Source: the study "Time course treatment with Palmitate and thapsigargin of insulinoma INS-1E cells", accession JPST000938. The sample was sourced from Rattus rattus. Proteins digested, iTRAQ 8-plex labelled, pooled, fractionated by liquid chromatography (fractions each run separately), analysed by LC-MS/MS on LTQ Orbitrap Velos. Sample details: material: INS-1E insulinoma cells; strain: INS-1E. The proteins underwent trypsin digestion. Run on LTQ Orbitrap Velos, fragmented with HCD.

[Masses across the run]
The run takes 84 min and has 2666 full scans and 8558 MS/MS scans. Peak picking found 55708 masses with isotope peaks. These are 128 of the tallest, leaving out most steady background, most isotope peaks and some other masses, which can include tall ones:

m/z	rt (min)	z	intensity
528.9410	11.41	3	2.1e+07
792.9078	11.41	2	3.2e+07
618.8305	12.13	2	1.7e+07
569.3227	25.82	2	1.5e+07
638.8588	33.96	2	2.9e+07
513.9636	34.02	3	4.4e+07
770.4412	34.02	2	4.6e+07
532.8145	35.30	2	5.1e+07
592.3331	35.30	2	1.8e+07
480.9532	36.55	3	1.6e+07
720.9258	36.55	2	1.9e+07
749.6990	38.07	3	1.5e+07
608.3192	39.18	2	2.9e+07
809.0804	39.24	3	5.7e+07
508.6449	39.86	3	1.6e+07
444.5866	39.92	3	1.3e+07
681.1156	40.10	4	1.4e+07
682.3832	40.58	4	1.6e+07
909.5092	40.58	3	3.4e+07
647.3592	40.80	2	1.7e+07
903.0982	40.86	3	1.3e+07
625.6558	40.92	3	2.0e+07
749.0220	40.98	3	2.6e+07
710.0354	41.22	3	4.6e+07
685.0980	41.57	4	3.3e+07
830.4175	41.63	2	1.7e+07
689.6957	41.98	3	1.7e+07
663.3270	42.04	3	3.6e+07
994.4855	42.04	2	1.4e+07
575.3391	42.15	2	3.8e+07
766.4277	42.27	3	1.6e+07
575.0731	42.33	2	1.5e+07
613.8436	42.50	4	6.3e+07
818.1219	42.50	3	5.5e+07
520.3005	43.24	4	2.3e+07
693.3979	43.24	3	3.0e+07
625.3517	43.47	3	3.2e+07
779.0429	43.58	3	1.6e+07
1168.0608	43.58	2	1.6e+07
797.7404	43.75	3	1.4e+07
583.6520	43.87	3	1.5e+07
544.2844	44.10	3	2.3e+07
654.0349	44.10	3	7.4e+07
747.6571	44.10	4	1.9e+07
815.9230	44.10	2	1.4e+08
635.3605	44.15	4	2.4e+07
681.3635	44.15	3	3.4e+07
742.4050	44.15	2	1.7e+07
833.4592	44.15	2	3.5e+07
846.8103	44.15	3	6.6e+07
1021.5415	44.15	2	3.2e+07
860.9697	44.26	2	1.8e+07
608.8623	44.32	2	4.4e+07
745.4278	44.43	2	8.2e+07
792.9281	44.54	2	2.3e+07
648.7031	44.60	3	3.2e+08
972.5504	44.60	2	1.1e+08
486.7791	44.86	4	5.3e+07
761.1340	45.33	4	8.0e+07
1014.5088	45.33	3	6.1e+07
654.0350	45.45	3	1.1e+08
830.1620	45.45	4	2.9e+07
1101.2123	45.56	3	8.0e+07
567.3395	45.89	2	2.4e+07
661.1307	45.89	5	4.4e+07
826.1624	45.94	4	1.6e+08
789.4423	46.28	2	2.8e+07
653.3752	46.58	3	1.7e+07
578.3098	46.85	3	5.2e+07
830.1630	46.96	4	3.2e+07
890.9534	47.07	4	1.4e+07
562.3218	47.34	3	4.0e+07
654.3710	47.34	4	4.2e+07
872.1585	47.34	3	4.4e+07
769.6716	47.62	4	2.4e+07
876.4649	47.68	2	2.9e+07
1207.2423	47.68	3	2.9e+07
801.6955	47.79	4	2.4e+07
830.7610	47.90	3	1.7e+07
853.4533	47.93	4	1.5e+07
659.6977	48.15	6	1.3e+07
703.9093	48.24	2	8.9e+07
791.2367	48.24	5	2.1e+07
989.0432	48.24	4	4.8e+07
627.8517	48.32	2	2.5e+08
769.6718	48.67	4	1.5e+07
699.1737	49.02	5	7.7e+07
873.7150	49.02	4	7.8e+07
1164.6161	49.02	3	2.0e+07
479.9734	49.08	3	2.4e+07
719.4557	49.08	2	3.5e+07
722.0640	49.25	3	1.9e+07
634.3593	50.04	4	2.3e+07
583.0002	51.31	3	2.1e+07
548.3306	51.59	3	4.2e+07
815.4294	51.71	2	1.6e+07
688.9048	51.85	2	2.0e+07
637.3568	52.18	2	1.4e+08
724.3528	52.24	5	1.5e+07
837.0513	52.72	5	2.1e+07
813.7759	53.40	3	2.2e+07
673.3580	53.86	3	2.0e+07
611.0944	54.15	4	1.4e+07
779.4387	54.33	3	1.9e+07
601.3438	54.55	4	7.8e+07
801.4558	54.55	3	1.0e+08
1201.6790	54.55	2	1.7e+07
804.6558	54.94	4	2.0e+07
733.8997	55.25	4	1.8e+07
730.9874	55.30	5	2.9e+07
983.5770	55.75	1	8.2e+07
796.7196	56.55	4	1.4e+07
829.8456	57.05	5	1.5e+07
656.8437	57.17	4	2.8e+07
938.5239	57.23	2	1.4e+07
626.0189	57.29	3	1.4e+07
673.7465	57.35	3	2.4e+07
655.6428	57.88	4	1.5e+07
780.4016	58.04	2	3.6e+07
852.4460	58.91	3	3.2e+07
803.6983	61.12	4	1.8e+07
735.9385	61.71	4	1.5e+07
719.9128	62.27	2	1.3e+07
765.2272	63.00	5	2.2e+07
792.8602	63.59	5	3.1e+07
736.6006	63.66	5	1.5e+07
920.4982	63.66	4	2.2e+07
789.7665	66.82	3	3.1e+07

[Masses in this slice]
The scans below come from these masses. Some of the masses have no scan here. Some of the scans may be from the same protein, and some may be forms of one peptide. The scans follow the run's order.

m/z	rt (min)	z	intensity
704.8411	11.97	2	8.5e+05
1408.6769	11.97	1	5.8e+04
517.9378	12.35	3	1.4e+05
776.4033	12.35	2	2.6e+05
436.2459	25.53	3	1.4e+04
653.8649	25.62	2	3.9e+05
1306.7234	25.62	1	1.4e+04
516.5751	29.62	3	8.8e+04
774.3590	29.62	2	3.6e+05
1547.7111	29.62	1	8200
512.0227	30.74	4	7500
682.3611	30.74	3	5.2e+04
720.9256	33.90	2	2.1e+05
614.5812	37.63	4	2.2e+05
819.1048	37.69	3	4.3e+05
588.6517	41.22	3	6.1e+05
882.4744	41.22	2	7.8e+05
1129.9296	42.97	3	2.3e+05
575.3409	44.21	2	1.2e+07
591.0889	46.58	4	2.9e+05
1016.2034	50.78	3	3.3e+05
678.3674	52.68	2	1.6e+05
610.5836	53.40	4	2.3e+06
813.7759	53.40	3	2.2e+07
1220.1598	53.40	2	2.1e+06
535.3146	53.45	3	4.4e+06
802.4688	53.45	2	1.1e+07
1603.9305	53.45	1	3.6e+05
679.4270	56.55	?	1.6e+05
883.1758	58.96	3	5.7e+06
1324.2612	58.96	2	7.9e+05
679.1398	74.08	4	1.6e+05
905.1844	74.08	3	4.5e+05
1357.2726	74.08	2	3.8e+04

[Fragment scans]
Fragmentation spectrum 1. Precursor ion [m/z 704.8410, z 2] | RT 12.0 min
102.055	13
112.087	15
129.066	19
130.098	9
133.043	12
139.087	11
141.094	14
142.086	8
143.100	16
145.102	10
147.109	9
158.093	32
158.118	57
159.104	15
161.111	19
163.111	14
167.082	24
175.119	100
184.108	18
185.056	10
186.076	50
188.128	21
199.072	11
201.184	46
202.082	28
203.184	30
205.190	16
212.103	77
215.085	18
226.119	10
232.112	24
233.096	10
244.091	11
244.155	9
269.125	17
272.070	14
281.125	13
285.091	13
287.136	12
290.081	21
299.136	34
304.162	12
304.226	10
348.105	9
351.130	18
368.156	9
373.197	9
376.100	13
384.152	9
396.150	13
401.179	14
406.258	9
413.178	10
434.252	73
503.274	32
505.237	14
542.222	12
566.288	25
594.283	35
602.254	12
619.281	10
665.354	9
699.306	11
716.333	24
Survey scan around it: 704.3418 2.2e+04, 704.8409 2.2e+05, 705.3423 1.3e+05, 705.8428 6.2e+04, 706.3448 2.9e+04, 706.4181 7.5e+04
Best match: (+304.21)-EC(+57.02)VPNSNER [high, 99%]
Annotation: imm. E (102.055) | imm. R-NH3 (112.087) | imm. C(cam) (133.043) | y1-NH3 (158.093) | y1 (175.119) | int PNS-H2O (281.125) | y2-NH3 (287.136) | int PNS (299.136) | y2 (304.162) | y3-NH3 (401.179) | a1 (406.258) | int PNSN (413.178) | b1 (434.252) | y4 (505.237) | int PNSNE (542.222) | a2 (566.288) | b2 (594.283) | y5-NH3 (602.254) | y5 (619.281) | a3 (665.354) | y6-NH3 (699.306) | y6 (716.333)

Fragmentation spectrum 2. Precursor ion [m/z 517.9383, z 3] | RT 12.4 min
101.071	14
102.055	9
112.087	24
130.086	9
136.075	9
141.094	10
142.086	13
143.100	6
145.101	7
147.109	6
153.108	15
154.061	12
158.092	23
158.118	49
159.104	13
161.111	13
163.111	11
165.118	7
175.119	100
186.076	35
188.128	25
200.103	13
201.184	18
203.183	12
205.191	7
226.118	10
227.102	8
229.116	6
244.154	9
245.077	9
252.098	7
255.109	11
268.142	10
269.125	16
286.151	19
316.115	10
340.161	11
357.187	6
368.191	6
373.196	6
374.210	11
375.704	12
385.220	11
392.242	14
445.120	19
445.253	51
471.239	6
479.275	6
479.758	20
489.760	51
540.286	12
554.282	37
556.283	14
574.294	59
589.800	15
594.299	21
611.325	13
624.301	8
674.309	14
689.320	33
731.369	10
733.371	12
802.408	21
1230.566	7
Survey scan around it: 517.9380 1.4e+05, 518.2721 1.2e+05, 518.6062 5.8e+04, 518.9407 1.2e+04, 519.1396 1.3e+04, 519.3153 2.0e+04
Best match: (+304.21)-SSDRLDEAAQR [high, 99%]
Annotation: imm. Q (101.071) | imm. E (102.055) | imm. R-NH3 (112.087) | y1-NH3 (158.092) | y1 (175.119) | int AQ (200.103) | int LD (229.116) | int DE (245.077) | y2-NH3 (286.151) | int DEA (316.115) | y3-NH3 (357.187) | y3 (374.210) | b4^2+ (375.704) | int DRL (385.220) | b1 (392.242) | y4 (445.253) | y8-NH3^2+ (471.239) | b2 (479.275) | y8^2+ (479.758) | b6^2+ (489.760) | b7^2+ (554.282) | y5-H2O (556.283) | y5 (574.294) | b8^2+ (589.800) | b3 (594.299) | y6 (689.320) | b4-NH3 (733.371) | y7 (802.408)

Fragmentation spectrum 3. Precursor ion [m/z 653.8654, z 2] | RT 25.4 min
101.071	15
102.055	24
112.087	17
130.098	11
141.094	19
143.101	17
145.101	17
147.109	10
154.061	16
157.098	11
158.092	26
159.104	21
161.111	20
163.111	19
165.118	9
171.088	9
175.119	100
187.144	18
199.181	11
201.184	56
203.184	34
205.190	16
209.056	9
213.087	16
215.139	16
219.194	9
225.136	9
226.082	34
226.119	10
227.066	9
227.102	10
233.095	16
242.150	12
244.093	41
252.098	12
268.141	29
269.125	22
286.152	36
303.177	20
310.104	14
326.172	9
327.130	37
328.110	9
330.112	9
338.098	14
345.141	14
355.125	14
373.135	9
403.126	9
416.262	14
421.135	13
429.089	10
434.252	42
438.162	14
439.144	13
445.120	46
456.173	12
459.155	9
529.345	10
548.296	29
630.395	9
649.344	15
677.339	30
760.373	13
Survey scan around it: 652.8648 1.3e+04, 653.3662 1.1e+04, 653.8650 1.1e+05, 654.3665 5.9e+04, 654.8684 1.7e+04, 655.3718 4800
Best match: (+304.21)-ENETLIQR [high, 99%]
Annotation: imm. Q (101.071) | imm. E (102.055) | imm. R-NH3 (112.087) | y1-NH3 (158.092) | y1 (175.119) | y2-NH3 (286.152) | y2 (303.177) | int NET-H2O (327.130) | int NET (345.141) | y3 (416.262) | b1 (434.252) | y4 (529.345) | b2 (548.296) | y5 (630.395) | a3 (649.344) | b3 (677.339) | b4-H2O (760.373)

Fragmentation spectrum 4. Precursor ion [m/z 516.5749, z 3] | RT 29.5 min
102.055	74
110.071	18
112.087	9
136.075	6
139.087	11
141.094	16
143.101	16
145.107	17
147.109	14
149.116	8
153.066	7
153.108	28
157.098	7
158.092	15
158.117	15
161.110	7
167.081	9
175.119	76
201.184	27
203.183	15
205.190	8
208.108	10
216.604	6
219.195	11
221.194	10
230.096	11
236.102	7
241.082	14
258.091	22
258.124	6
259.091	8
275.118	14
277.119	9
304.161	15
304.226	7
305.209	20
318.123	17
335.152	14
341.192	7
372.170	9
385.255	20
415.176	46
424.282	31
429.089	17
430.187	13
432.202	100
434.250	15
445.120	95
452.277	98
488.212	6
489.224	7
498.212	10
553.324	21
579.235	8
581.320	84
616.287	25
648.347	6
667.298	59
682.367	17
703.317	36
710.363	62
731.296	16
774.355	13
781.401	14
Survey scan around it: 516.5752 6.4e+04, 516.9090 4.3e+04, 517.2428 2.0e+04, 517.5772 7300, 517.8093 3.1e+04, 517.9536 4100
Best match: (+304.21)-FEEASTM(+15.99)PC(+57.02)R [high, 99%]
Annotation: imm. E (102.055) | imm. R-NH3 (112.087) | y1-NH3 (158.092) | y1 (175.119) | y3^2+ (216.604) | int PC(+57.02)-CO (230.096) | int EE-H2O (241.082) | int PC(+57.02) (258.091) | int EE (259.091) | tag ion (305.209) | y2-NH3 (318.123) | y2 (335.152) | y3-NH3 (415.176) | a1 (424.282) | y3 (432.202) | b1 (452.277) | a2 (553.324) | y4 (579.235) | b2 (581.320) | y5-CH4SO (616.287) | a3 (682.367) | y6-CH4SO (703.317) | b3 (710.363) | precursor^2+ (774.355) | b4 (781.401)

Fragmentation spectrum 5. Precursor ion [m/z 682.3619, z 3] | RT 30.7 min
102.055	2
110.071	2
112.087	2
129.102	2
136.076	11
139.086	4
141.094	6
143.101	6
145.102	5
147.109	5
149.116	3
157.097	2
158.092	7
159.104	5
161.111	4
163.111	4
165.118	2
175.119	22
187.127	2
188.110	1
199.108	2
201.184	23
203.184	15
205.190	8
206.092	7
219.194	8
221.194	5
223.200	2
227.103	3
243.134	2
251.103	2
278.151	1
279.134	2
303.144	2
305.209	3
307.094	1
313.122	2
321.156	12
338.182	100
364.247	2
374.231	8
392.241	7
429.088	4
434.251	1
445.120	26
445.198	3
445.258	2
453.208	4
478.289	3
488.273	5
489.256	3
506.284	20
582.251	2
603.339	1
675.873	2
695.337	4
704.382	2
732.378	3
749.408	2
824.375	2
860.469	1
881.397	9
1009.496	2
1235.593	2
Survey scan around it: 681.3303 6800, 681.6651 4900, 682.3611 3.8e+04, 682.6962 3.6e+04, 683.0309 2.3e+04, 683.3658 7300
Best match: (+304.21)-SNPEK(+304.21)GEIEDYR [high, 99%]
Annotation: imm. E (102.055) | imm. R-NH3 (112.087) | imm. Y (136.076) | y1-NH3 (158.092) | y1 (175.119) | y3^2+ (227.103) | int EI (243.134) | tag ion (305.209) | y2-NH3 (321.156) | y2 (338.182) | a1 (364.247) | b1 (392.241) | y3 (453.208) | a2 (478.289) | b2-H2O (488.273) | b2-NH3 (489.256) | b2 (506.284) | y4 (582.251) | b3 (603.339) | b7^2+ (675.873) | y5 (695.337) | a4 (704.382) | b4 (732.378) | y6 (824.375) | y7 (881.397)

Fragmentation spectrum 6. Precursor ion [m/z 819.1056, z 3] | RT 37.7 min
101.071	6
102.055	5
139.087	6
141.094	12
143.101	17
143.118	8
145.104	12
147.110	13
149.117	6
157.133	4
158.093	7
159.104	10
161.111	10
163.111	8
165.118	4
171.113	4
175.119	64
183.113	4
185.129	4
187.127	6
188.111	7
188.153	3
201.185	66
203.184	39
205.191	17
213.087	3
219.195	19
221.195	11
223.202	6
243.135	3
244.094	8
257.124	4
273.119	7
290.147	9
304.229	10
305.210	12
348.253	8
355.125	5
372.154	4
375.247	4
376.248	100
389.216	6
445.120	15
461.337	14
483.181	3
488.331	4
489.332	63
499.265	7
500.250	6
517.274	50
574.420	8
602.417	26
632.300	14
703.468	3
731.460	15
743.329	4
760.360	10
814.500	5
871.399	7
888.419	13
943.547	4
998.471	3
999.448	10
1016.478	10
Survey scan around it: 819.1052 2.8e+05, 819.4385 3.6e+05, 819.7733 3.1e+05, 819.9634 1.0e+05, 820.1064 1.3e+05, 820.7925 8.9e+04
Best match: (+304.21)-ALIEM(+15.99)EK(+304.21)QQQDQVDR [high, 99%]
Annotation: imm. Q (101.071) | imm. E (102.055) | y1-NH3 (158.093) | y1 (175.119) | int IE (243.135) | int QD (244.094) | int QQ (257.124) | y2-NH3 (273.119) | y2 (290.147) | tag ion (305.210) | a1 (348.253) | int QQD (372.154) | b1 (376.248) | y3 (389.216) | a2 (461.337) | b2 (489.332) | y4-H2O (499.265) | y4-NH3 (500.250) | y4 (517.274) | a3 (574.420) | b3 (602.417) | y5 (632.300) | a4 (703.468) | b4 (731.460) | y6-NH3 (743.329) | y6 (760.360) | b5-CH4SO (814.500) | y7-NH3 (871.399) | y7 (888.419) | b6-CH4SO (943.547) | y8-H2O (998.471) | y8-NH3 (999.448) | y8 (1016.478)

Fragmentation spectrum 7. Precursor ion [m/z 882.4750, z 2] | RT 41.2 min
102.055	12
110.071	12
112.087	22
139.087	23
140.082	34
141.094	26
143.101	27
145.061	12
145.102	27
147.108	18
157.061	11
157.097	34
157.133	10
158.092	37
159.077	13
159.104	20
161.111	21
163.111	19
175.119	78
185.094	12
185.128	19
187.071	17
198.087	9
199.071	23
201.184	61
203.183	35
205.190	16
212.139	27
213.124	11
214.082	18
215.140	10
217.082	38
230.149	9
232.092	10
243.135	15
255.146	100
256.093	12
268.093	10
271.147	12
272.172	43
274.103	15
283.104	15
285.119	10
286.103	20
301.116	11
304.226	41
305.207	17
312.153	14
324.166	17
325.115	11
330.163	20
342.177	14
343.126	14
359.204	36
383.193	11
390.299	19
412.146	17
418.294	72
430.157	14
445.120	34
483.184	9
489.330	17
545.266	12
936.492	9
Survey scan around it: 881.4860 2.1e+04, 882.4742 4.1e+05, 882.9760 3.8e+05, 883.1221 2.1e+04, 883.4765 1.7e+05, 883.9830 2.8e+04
Best match: (+304.21)-LASGSSELAVGESPR [high, 99%]
Annotation: imm. E (102.055) | imm. R-NH3 (112.087) | y1-NH3 (158.092) | y1 (175.119) | int SGS-H2O (214.082) | int SGS (232.092) | y2-NH3 (255.146) | int GES-H2O (256.093) | y2 (272.172) | int GES (274.103) | tag ion (305.207) | int SEL-H2O (312.153) | int SEL (330.163) | y3-NH3 (342.177) | y3 (359.204) | a1 (390.299) | b1 (418.294) | b2 (489.330) | y5 (545.266) | b7 (936.492)

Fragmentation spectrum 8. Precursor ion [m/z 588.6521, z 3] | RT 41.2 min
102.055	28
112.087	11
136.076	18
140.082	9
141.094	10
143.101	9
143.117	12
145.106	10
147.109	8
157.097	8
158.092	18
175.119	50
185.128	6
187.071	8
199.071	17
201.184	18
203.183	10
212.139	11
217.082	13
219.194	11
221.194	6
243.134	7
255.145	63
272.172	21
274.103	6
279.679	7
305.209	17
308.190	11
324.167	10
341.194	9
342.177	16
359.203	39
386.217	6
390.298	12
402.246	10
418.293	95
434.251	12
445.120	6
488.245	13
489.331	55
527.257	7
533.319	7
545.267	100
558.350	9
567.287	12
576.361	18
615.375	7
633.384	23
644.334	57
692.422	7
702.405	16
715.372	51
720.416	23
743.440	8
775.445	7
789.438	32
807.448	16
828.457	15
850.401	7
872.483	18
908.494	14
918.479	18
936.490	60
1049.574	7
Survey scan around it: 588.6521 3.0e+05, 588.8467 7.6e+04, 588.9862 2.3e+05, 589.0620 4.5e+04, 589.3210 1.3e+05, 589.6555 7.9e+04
Same neutral mass as scan 7, in a different charge state and at about the same time. The peaks in common include that scan's b1, b2, b7, y1, y2, y3 and y5.
Best match: (+304.21)-LASGSSELAVGESPR [high, 99%]
Annotation: imm. E (102.055) | imm. R-NH3 (112.087) | int VG (157.097) | y1-NH3 (158.092) | y1 (175.119) | int LA (185.128) | int GE (187.071) | int SE-H2O (199.071) | int SE (217.082) | int EL (243.134) | y2-NH3 (255.145) | y2 (272.172) | int GES (274.103) | tag ion (305.209) | y3-H2O (341.194) | y3-NH3 (342.177) | y3 (359.203) | a1 (390.298) | b1 (418.293) | y4 (488.245) | b2 (489.331) | y5-H2O (527.257) | y5 (545.267) | b3-H2O (558.350) | b3 (576.361) | b4-H2O (615.375) | b4 (633.384) | y6 (644.334) | a5 (692.422) | b5-H2O (702.405) | y7 (715.372) | b5 (720.416) | b6-H2O (789.438) | b6 (807.448) | y8 (828.457) | a7 (908.494) | b7-H2O (918.479) | b7 (936.490) | b8 (1049.574)

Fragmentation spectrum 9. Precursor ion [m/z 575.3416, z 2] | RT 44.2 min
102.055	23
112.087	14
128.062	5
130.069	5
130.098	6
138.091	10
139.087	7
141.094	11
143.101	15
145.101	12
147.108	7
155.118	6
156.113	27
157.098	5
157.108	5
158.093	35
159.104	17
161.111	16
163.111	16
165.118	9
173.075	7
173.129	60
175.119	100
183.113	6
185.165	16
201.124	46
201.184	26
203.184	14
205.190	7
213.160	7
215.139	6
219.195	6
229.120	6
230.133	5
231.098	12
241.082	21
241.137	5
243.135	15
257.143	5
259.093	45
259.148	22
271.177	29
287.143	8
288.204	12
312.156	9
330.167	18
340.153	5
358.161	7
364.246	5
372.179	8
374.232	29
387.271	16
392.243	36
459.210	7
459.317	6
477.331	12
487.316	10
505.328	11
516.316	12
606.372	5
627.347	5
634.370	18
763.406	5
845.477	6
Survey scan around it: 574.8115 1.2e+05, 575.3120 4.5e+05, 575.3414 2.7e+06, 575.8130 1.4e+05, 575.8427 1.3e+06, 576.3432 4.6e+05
Best match: (+304.21)-SLEEVLR [fairly high, 85%] or (+304.21)-SIEEVLR [very low, 10%]
Annotation (top candidate): imm. E (102.055) | imm. R-NH3 (112.087) | y1-H2O (157.108) | y1-NH3 (158.093) | y1 (175.119) | y2-NH3 (271.177) | y2 (288.204) | int EEV-H2O (340.153) | int EEV (358.161) | a1 (364.246) | int LEE (372.179) | y3 (387.271) | b1 (392.243) | a2 (477.331) | b2-H2O (487.316) | b2 (505.328) | y4 (516.316) | a3 (606.372) | y5-H2O (627.347) | b3 (634.370) | b4 (763.406)

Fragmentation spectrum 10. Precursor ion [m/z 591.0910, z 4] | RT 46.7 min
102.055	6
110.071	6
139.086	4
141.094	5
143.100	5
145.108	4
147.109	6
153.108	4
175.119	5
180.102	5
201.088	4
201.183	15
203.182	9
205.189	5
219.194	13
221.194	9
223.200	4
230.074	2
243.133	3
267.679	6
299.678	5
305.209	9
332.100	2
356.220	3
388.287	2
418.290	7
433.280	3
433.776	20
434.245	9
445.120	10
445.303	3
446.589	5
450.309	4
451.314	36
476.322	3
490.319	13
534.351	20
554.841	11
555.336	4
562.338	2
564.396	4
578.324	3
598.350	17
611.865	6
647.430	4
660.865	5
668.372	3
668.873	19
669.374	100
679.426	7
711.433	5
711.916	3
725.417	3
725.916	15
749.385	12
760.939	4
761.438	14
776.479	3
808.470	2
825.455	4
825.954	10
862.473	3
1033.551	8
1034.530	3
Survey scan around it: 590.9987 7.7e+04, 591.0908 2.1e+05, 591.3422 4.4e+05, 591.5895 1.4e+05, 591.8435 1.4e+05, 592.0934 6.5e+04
Best match: (+304.21)-EK(+304.21)LENDIAEIM(+15.99)K(+304.21) [high, 99%]
Annotation: imm. E (102.055) | int AE (201.088) | int ND (230.074) | int LE (243.133) | y2-CH4SO^2+ (267.679) | y2^2+ (299.678) | tag ion (305.209) | y3^2+ (356.220) | b2^2+ (433.776) | y1 (451.314) | b3^2+ (490.319) | y2-CH4SO (534.351) | b4^2+ (554.841) | b4^2+ 13C (555.336) | y2 (598.350) | b5^2+ (611.865) | y3-CH4SO (647.430) | b6-NH3^2+ (660.865) | b6^2+ (669.374) | y3 (711.433) | b7^2+ (725.916) | b8^2+ (761.438) | y4-CH4SO (776.479) | b9^2+ (825.954)

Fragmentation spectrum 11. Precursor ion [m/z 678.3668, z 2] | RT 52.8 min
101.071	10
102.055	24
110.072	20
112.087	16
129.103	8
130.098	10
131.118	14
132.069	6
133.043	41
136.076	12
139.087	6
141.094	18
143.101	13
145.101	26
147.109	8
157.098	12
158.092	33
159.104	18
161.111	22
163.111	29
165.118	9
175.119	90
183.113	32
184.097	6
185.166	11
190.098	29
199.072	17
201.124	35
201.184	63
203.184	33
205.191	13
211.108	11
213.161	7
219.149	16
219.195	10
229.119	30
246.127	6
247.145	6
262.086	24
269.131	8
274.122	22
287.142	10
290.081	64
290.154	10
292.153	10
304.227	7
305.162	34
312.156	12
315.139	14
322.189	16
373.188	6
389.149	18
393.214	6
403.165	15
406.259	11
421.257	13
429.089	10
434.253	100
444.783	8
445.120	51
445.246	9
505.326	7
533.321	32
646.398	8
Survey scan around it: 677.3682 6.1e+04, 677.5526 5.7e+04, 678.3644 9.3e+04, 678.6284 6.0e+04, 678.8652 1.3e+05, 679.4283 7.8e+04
Best match: (+304.21)-EVLC(+57.02)EVFR [high, 99%]
Annotation: imm. E (102.055) | imm. R-NH3 (112.087) | imm. C(cam) (133.043) | y1-NH3 (158.092) | y1 (175.119) | y2-NH3 (305.162) | y2 (322.189) | int VLC(+57.02) (373.188) | int C(+57.02)EV (389.149) | int LC(+57.02)E (403.165) | a1 (406.259) | y3 (421.257) | b1 (434.253) | a2 (505.326) | b2 (533.321) | b3 (646.398)

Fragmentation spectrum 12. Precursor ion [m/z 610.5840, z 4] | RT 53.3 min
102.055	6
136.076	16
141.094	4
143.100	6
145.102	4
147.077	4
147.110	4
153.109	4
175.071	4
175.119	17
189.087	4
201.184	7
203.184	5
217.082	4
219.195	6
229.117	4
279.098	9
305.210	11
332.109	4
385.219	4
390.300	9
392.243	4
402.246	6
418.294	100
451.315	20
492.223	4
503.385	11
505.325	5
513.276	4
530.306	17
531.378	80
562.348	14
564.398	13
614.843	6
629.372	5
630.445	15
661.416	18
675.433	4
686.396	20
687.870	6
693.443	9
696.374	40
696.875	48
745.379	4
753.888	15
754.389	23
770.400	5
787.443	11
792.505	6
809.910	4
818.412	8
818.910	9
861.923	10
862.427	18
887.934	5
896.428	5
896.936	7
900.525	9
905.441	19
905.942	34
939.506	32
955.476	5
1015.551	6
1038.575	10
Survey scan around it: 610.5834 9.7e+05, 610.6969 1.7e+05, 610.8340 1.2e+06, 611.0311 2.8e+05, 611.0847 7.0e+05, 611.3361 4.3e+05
Best match: (+304.21)-LLVSSEDYGRDLTGVQNLR [high, 99%]
Annotation: imm. E (102.055) | imm. Y (136.076) | int SS-CO (147.077) | int SS (175.071) | y1 (175.119) | int SE-CO (189.087) | int SE (217.082) | int DL (229.117) | int DY (279.098) | tag ion (305.210) | int SED (332.109) | y3-NH3 (385.219) | a1 (390.300) | y3 (402.246) | b1 (418.294) | int DYGR (492.223) | a2 (503.385) | y4-NH3 (513.276) | y4 (530.306) | b2 (531.378) | y11^2+ (614.843) | y5 (629.372) | b3 (630.445) | y6 (686.396) | y12^2+ (696.374) | y12^2+ 13C (696.875) | y13-NH3^2+ (745.379) | y13^2+ (753.888) | y13^2+ 13C (754.389) | b11^2+ (770.400) | y7 (787.443) | y14^2+ (818.412) | y14^2+ 13C (818.910) | y15^2+ (861.923) | y15^2+ 13C (862.427) | y16-H2O^2+ (896.428) | y16-NH3^2+ (896.936) | y8 (900.525) | y16^2+ (905.441) | y16^2+ 13C (905.942) | y9 (1015.551)

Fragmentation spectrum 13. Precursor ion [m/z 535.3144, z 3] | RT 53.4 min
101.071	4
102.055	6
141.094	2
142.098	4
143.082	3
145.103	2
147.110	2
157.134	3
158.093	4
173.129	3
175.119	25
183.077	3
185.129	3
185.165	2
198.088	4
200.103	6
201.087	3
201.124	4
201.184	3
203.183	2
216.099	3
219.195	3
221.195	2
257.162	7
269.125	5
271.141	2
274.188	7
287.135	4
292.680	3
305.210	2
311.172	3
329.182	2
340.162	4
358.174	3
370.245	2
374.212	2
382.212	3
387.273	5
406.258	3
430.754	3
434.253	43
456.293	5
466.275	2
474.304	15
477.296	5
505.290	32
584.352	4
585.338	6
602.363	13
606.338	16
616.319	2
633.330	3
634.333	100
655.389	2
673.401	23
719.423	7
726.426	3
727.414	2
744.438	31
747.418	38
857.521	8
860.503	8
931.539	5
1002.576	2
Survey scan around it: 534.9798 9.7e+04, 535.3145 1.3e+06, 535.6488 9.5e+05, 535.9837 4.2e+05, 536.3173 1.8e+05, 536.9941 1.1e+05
Best match: (+304.21)-EAELLAAQSLVR [high, 99%]
Annotation: imm. Q (101.071) | imm. E (102.055) | int AA (143.082) | int LA-CO (157.134) | y1-NH3 (158.093) | int SL-CO (173.129) | y1 (175.119) | int AE-H2O (183.077) | int LA (185.129) | int QS-H2O (198.088) | int AQ (200.103) | int AE (201.087) | int SL (201.124) | int QS (216.099) | y2-NH3 (257.162) | int AQS-H2O (269.125) | int AAQ (271.141) | y2 (274.188) | int AQS (287.135) | y5-H2O^2+ (292.680) | tag ion (305.210) | int QSL-H2O (311.172) | int QSL (329.182) | int AAQS (358.174) | y3-NH3 (370.245) | y3 (387.273) | a1 (406.258) | b1 (434.253) | y4-H2O (456.293) | y4 (474.304) | a2 (477.296) | b2 (505.290) | y5-H2O (584.352) | y5-NH3 (585.338) | y5 (602.363) | a3 (606.338) | b3-H2O (616.319) | b3 (634.333) | y6-H2O (655.389) | y6 (673.401) | a4 (719.423) | y7-H2O (726.426) | y7-NH3 (727.414) | y7 (744.438) | b4 (747.418) | y8 (857.521) | b5 (860.503) | b6 (931.539) | b7 (1002.576)

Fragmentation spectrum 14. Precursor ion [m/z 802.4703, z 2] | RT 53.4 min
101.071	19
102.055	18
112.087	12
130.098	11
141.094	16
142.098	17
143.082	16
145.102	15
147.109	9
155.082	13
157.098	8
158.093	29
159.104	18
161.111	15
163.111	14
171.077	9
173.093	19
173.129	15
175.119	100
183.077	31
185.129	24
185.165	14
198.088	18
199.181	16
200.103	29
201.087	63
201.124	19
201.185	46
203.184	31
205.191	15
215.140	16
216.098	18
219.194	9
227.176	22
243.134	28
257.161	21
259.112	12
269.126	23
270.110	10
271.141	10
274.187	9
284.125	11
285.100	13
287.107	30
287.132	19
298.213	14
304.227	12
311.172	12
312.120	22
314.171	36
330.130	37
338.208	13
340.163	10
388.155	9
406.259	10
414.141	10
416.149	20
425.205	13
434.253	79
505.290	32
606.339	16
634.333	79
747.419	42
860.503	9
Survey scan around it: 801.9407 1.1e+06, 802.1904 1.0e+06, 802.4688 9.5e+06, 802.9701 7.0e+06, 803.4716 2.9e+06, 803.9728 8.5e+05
The same neutral mass as scan 13, in a different charge state and at about the same time. The peaks in common include scan 13's b1, b2, b3, b4, b5, y1 and y2.
Best match: (+304.21)-EAELLAAQSLVR [high, 99%]
Annotation: imm. Q (101.071) | imm. E (102.055) | imm. R-NH3 (112.087) | y1-NH3 (158.093) | y1 (175.119) | y2-NH3 (257.161) | int AQS-H2O (269.126) | int AAQ (271.141) | y2 (274.187) | int AQS (287.132) | int LLA (298.213) | int AEL (314.171) | a1 (406.259) | b1 (434.253) | b2 (505.290) | a3 (606.339) | b3 (634.333) | b4 (747.419) | b5 (860.503)

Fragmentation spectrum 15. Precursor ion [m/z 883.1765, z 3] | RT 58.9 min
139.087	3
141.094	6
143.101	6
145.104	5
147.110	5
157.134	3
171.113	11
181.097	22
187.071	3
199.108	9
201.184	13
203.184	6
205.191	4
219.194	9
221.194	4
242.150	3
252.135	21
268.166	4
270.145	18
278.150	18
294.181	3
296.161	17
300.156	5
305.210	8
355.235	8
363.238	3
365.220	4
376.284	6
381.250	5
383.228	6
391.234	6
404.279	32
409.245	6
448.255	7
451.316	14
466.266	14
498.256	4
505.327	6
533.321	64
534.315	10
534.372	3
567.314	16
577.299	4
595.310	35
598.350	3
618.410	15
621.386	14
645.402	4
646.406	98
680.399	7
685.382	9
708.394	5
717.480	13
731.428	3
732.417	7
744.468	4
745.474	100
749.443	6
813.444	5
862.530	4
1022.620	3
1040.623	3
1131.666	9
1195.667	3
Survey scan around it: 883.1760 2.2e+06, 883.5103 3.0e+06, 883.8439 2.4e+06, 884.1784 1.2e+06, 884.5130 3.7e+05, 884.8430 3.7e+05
Best match: (+304.21)-VELVPPTLGEIPTAIQSM(+15.99)K(+304.21) [high, 99%]
Annotation: int LG (171.113) | int PT-H2O (181.097) | int GE (187.071) | int PT (199.108) | int IQ (242.150) | int PTA-H2O (252.135) | int PTA (270.145) | int PPT-H2O (278.150) | int VPP (294.181) | int PPT (296.161) | int LGE (300.156) | tag ion (305.210) | a1 (376.284) | int IPTA (383.228) | b1 (404.279) | int PPTL (409.245) | y1 (451.316) | int PPTLG (466.266) | int PTLGE (498.256) | a2 (505.327) | b2 (533.321) | b2 13C (534.315) | int PPTLGE (595.310) | y2 (598.350) | a3 (618.410) | y3-CH4SO (621.386) | b3 (646.406) | y3 (685.382) | a4 (717.480) | b4 (745.474) | y4-CH4SO (749.443) | y4 (813.444) | y5-CH4SO (862.530) | b7-H2O (1022.620) | b7 (1040.623) | y8-CH4SO (1131.666) | y8 (1195.667)

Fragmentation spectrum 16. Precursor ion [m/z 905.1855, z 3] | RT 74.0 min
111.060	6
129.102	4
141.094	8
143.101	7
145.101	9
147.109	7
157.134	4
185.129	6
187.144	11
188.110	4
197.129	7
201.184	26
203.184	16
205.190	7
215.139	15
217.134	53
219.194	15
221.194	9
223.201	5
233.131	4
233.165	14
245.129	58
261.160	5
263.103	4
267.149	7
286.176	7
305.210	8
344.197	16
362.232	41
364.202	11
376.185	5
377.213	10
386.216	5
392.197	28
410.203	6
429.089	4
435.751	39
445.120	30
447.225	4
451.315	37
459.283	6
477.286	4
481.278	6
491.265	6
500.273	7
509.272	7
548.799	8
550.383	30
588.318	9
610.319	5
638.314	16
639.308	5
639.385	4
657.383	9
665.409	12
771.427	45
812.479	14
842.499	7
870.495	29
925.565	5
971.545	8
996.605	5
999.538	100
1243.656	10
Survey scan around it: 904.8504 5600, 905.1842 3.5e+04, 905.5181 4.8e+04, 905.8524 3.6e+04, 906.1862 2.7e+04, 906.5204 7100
Best match: (+304.21)-GPPTNVEPFFITLALFDVK(+304.21) [high, 99%]
Annotation: int TLA (286.176) | tag ion (305.210) | b1 (362.232) | int LFD (376.185) | int PFF (392.197) | int PPTN (410.203) | int ALFD (447.225) | y1 (451.315) | b2 (459.283) | int FFIT (509.272) | y2 (550.383) | int PPTNVE (638.314) | int PPTNVE 13C (639.308) | b4 (657.383) | y3 (665.409) | b5 (771.427) | y4 (812.479) | a6 (842.499) | b6 (870.495) | y5 (925.565) | a7 (971.545) | y6 (996.605) | b7 (999.538) | b9 (1243.656)

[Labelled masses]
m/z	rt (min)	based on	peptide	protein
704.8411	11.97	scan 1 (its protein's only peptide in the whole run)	(+304.21)-EC(+57.02)VPNSNER	Hemiferrin (Q64599) (rests on one peptide)
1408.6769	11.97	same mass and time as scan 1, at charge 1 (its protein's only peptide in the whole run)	(+304.21)-EC(+57.02)VPNSNER	Hemiferrin (Q64599) (rests on one peptide)
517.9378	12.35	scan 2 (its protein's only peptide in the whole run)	(+304.21)-SSDRLDEAAQR	Xab2 (rests on one peptide)
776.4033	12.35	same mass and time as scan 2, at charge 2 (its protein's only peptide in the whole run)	(+304.21)-SSDRLDEAAQR	Xab2 (rests on one peptide)
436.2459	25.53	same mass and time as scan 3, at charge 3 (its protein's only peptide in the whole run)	(+304.21)-ENETLIQR	Cdc73 (rests on one peptide)
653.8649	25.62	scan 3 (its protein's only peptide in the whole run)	(+304.21)-ENETLIQR	Cdc73 (rests on one peptide)
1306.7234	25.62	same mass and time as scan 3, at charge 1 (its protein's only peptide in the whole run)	(+304.21)-ENETLIQR	Cdc73 (rests on one peptide)
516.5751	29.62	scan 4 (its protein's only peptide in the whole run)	(+304.21)-FEEASTM(+15.99)PC(+57.02)R	Tbl2 (rests on one peptide)
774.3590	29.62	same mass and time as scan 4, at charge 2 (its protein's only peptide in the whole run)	(+304.21)-FEEASTM(+15.99)PC(+57.02)R	Tbl2 (rests on one peptide)
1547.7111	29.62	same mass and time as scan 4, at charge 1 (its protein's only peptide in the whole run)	(+304.21)-FEEASTM(+15.99)PC(+57.02)R	Tbl2 (rests on one peptide)
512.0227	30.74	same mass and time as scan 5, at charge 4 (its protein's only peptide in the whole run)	(+304.21)-SNPEK(+304.21)GEIEDYR	Pnpt1 (rests on one peptide)
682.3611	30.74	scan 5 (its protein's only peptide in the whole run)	(+304.21)-SNPEK(+304.21)GEIEDYR	Pnpt1 (rests on one peptide)
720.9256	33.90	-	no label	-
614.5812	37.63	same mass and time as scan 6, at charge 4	(+304.21)-ALIEM(+15.99)EK(+304.21)QQQDQVDR	Nono
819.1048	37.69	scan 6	(+304.21)-ALIEM(+15.99)EK(+304.21)QQQDQVDR	Nono
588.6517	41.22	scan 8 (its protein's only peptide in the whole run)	(+304.21)-LASGSSELAVGESPR	Snx7 (rests on one peptide)
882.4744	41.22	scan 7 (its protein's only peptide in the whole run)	(+304.21)-LASGSSELAVGESPR	Snx7 (rests on one peptide)
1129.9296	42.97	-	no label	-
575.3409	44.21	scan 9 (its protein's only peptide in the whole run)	(+304.21)-SLEEVLR	Cebpz (rests on one peptide)
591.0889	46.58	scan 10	(+304.21)-EK(+304.21)LENDIAEIM(+15.99)K(+304.21)	Clip1
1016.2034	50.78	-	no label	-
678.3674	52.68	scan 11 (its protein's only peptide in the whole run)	(+304.21)-EVLC(+57.02)EVFR	Mbip (rests on one peptide)
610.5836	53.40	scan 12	(+304.21)-LLVSSEDYGRDLTGVQNLR	Sptan1
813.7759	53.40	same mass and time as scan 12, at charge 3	(+304.21)-LLVSSEDYGRDLTGVQNLR	Sptan1
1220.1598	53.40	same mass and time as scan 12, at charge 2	(+304.21)-LLVSSEDYGRDLTGVQNLR	Sptan1
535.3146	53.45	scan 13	(+304.21)-EAELLAAQSLVR	Hip1r
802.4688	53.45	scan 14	(+304.21)-EAELLAAQSLVR	Hip1r
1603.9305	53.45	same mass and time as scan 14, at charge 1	(+304.21)-EAELLAAQSLVR	Hip1r
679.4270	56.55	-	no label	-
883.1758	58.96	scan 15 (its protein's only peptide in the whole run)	(+304.21)-VELVPPTLGEIPTAIQSM(+15.99)K(+304.21)	Atp5mg (rests on one peptide)
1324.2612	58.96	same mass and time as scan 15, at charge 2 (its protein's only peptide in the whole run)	(+304.21)-VELVPPTLGEIPTAIQSM(+15.99)K(+304.21)	Atp5mg (rests on one peptide)
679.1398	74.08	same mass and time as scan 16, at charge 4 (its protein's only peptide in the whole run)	(+304.21)-GPPTNVEPFFITLALFDVK(+304.21)	Dock11 (rests on one peptide)
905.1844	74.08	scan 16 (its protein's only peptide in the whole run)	(+304.21)-GPPTNVEPFFITLALFDVK(+304.21)	Dock11 (rests on one peptide)
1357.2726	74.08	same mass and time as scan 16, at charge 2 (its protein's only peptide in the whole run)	(+304.21)-GPPTNVEPFFITLALFDVK(+304.21)	Dock11 (rests on one peptide)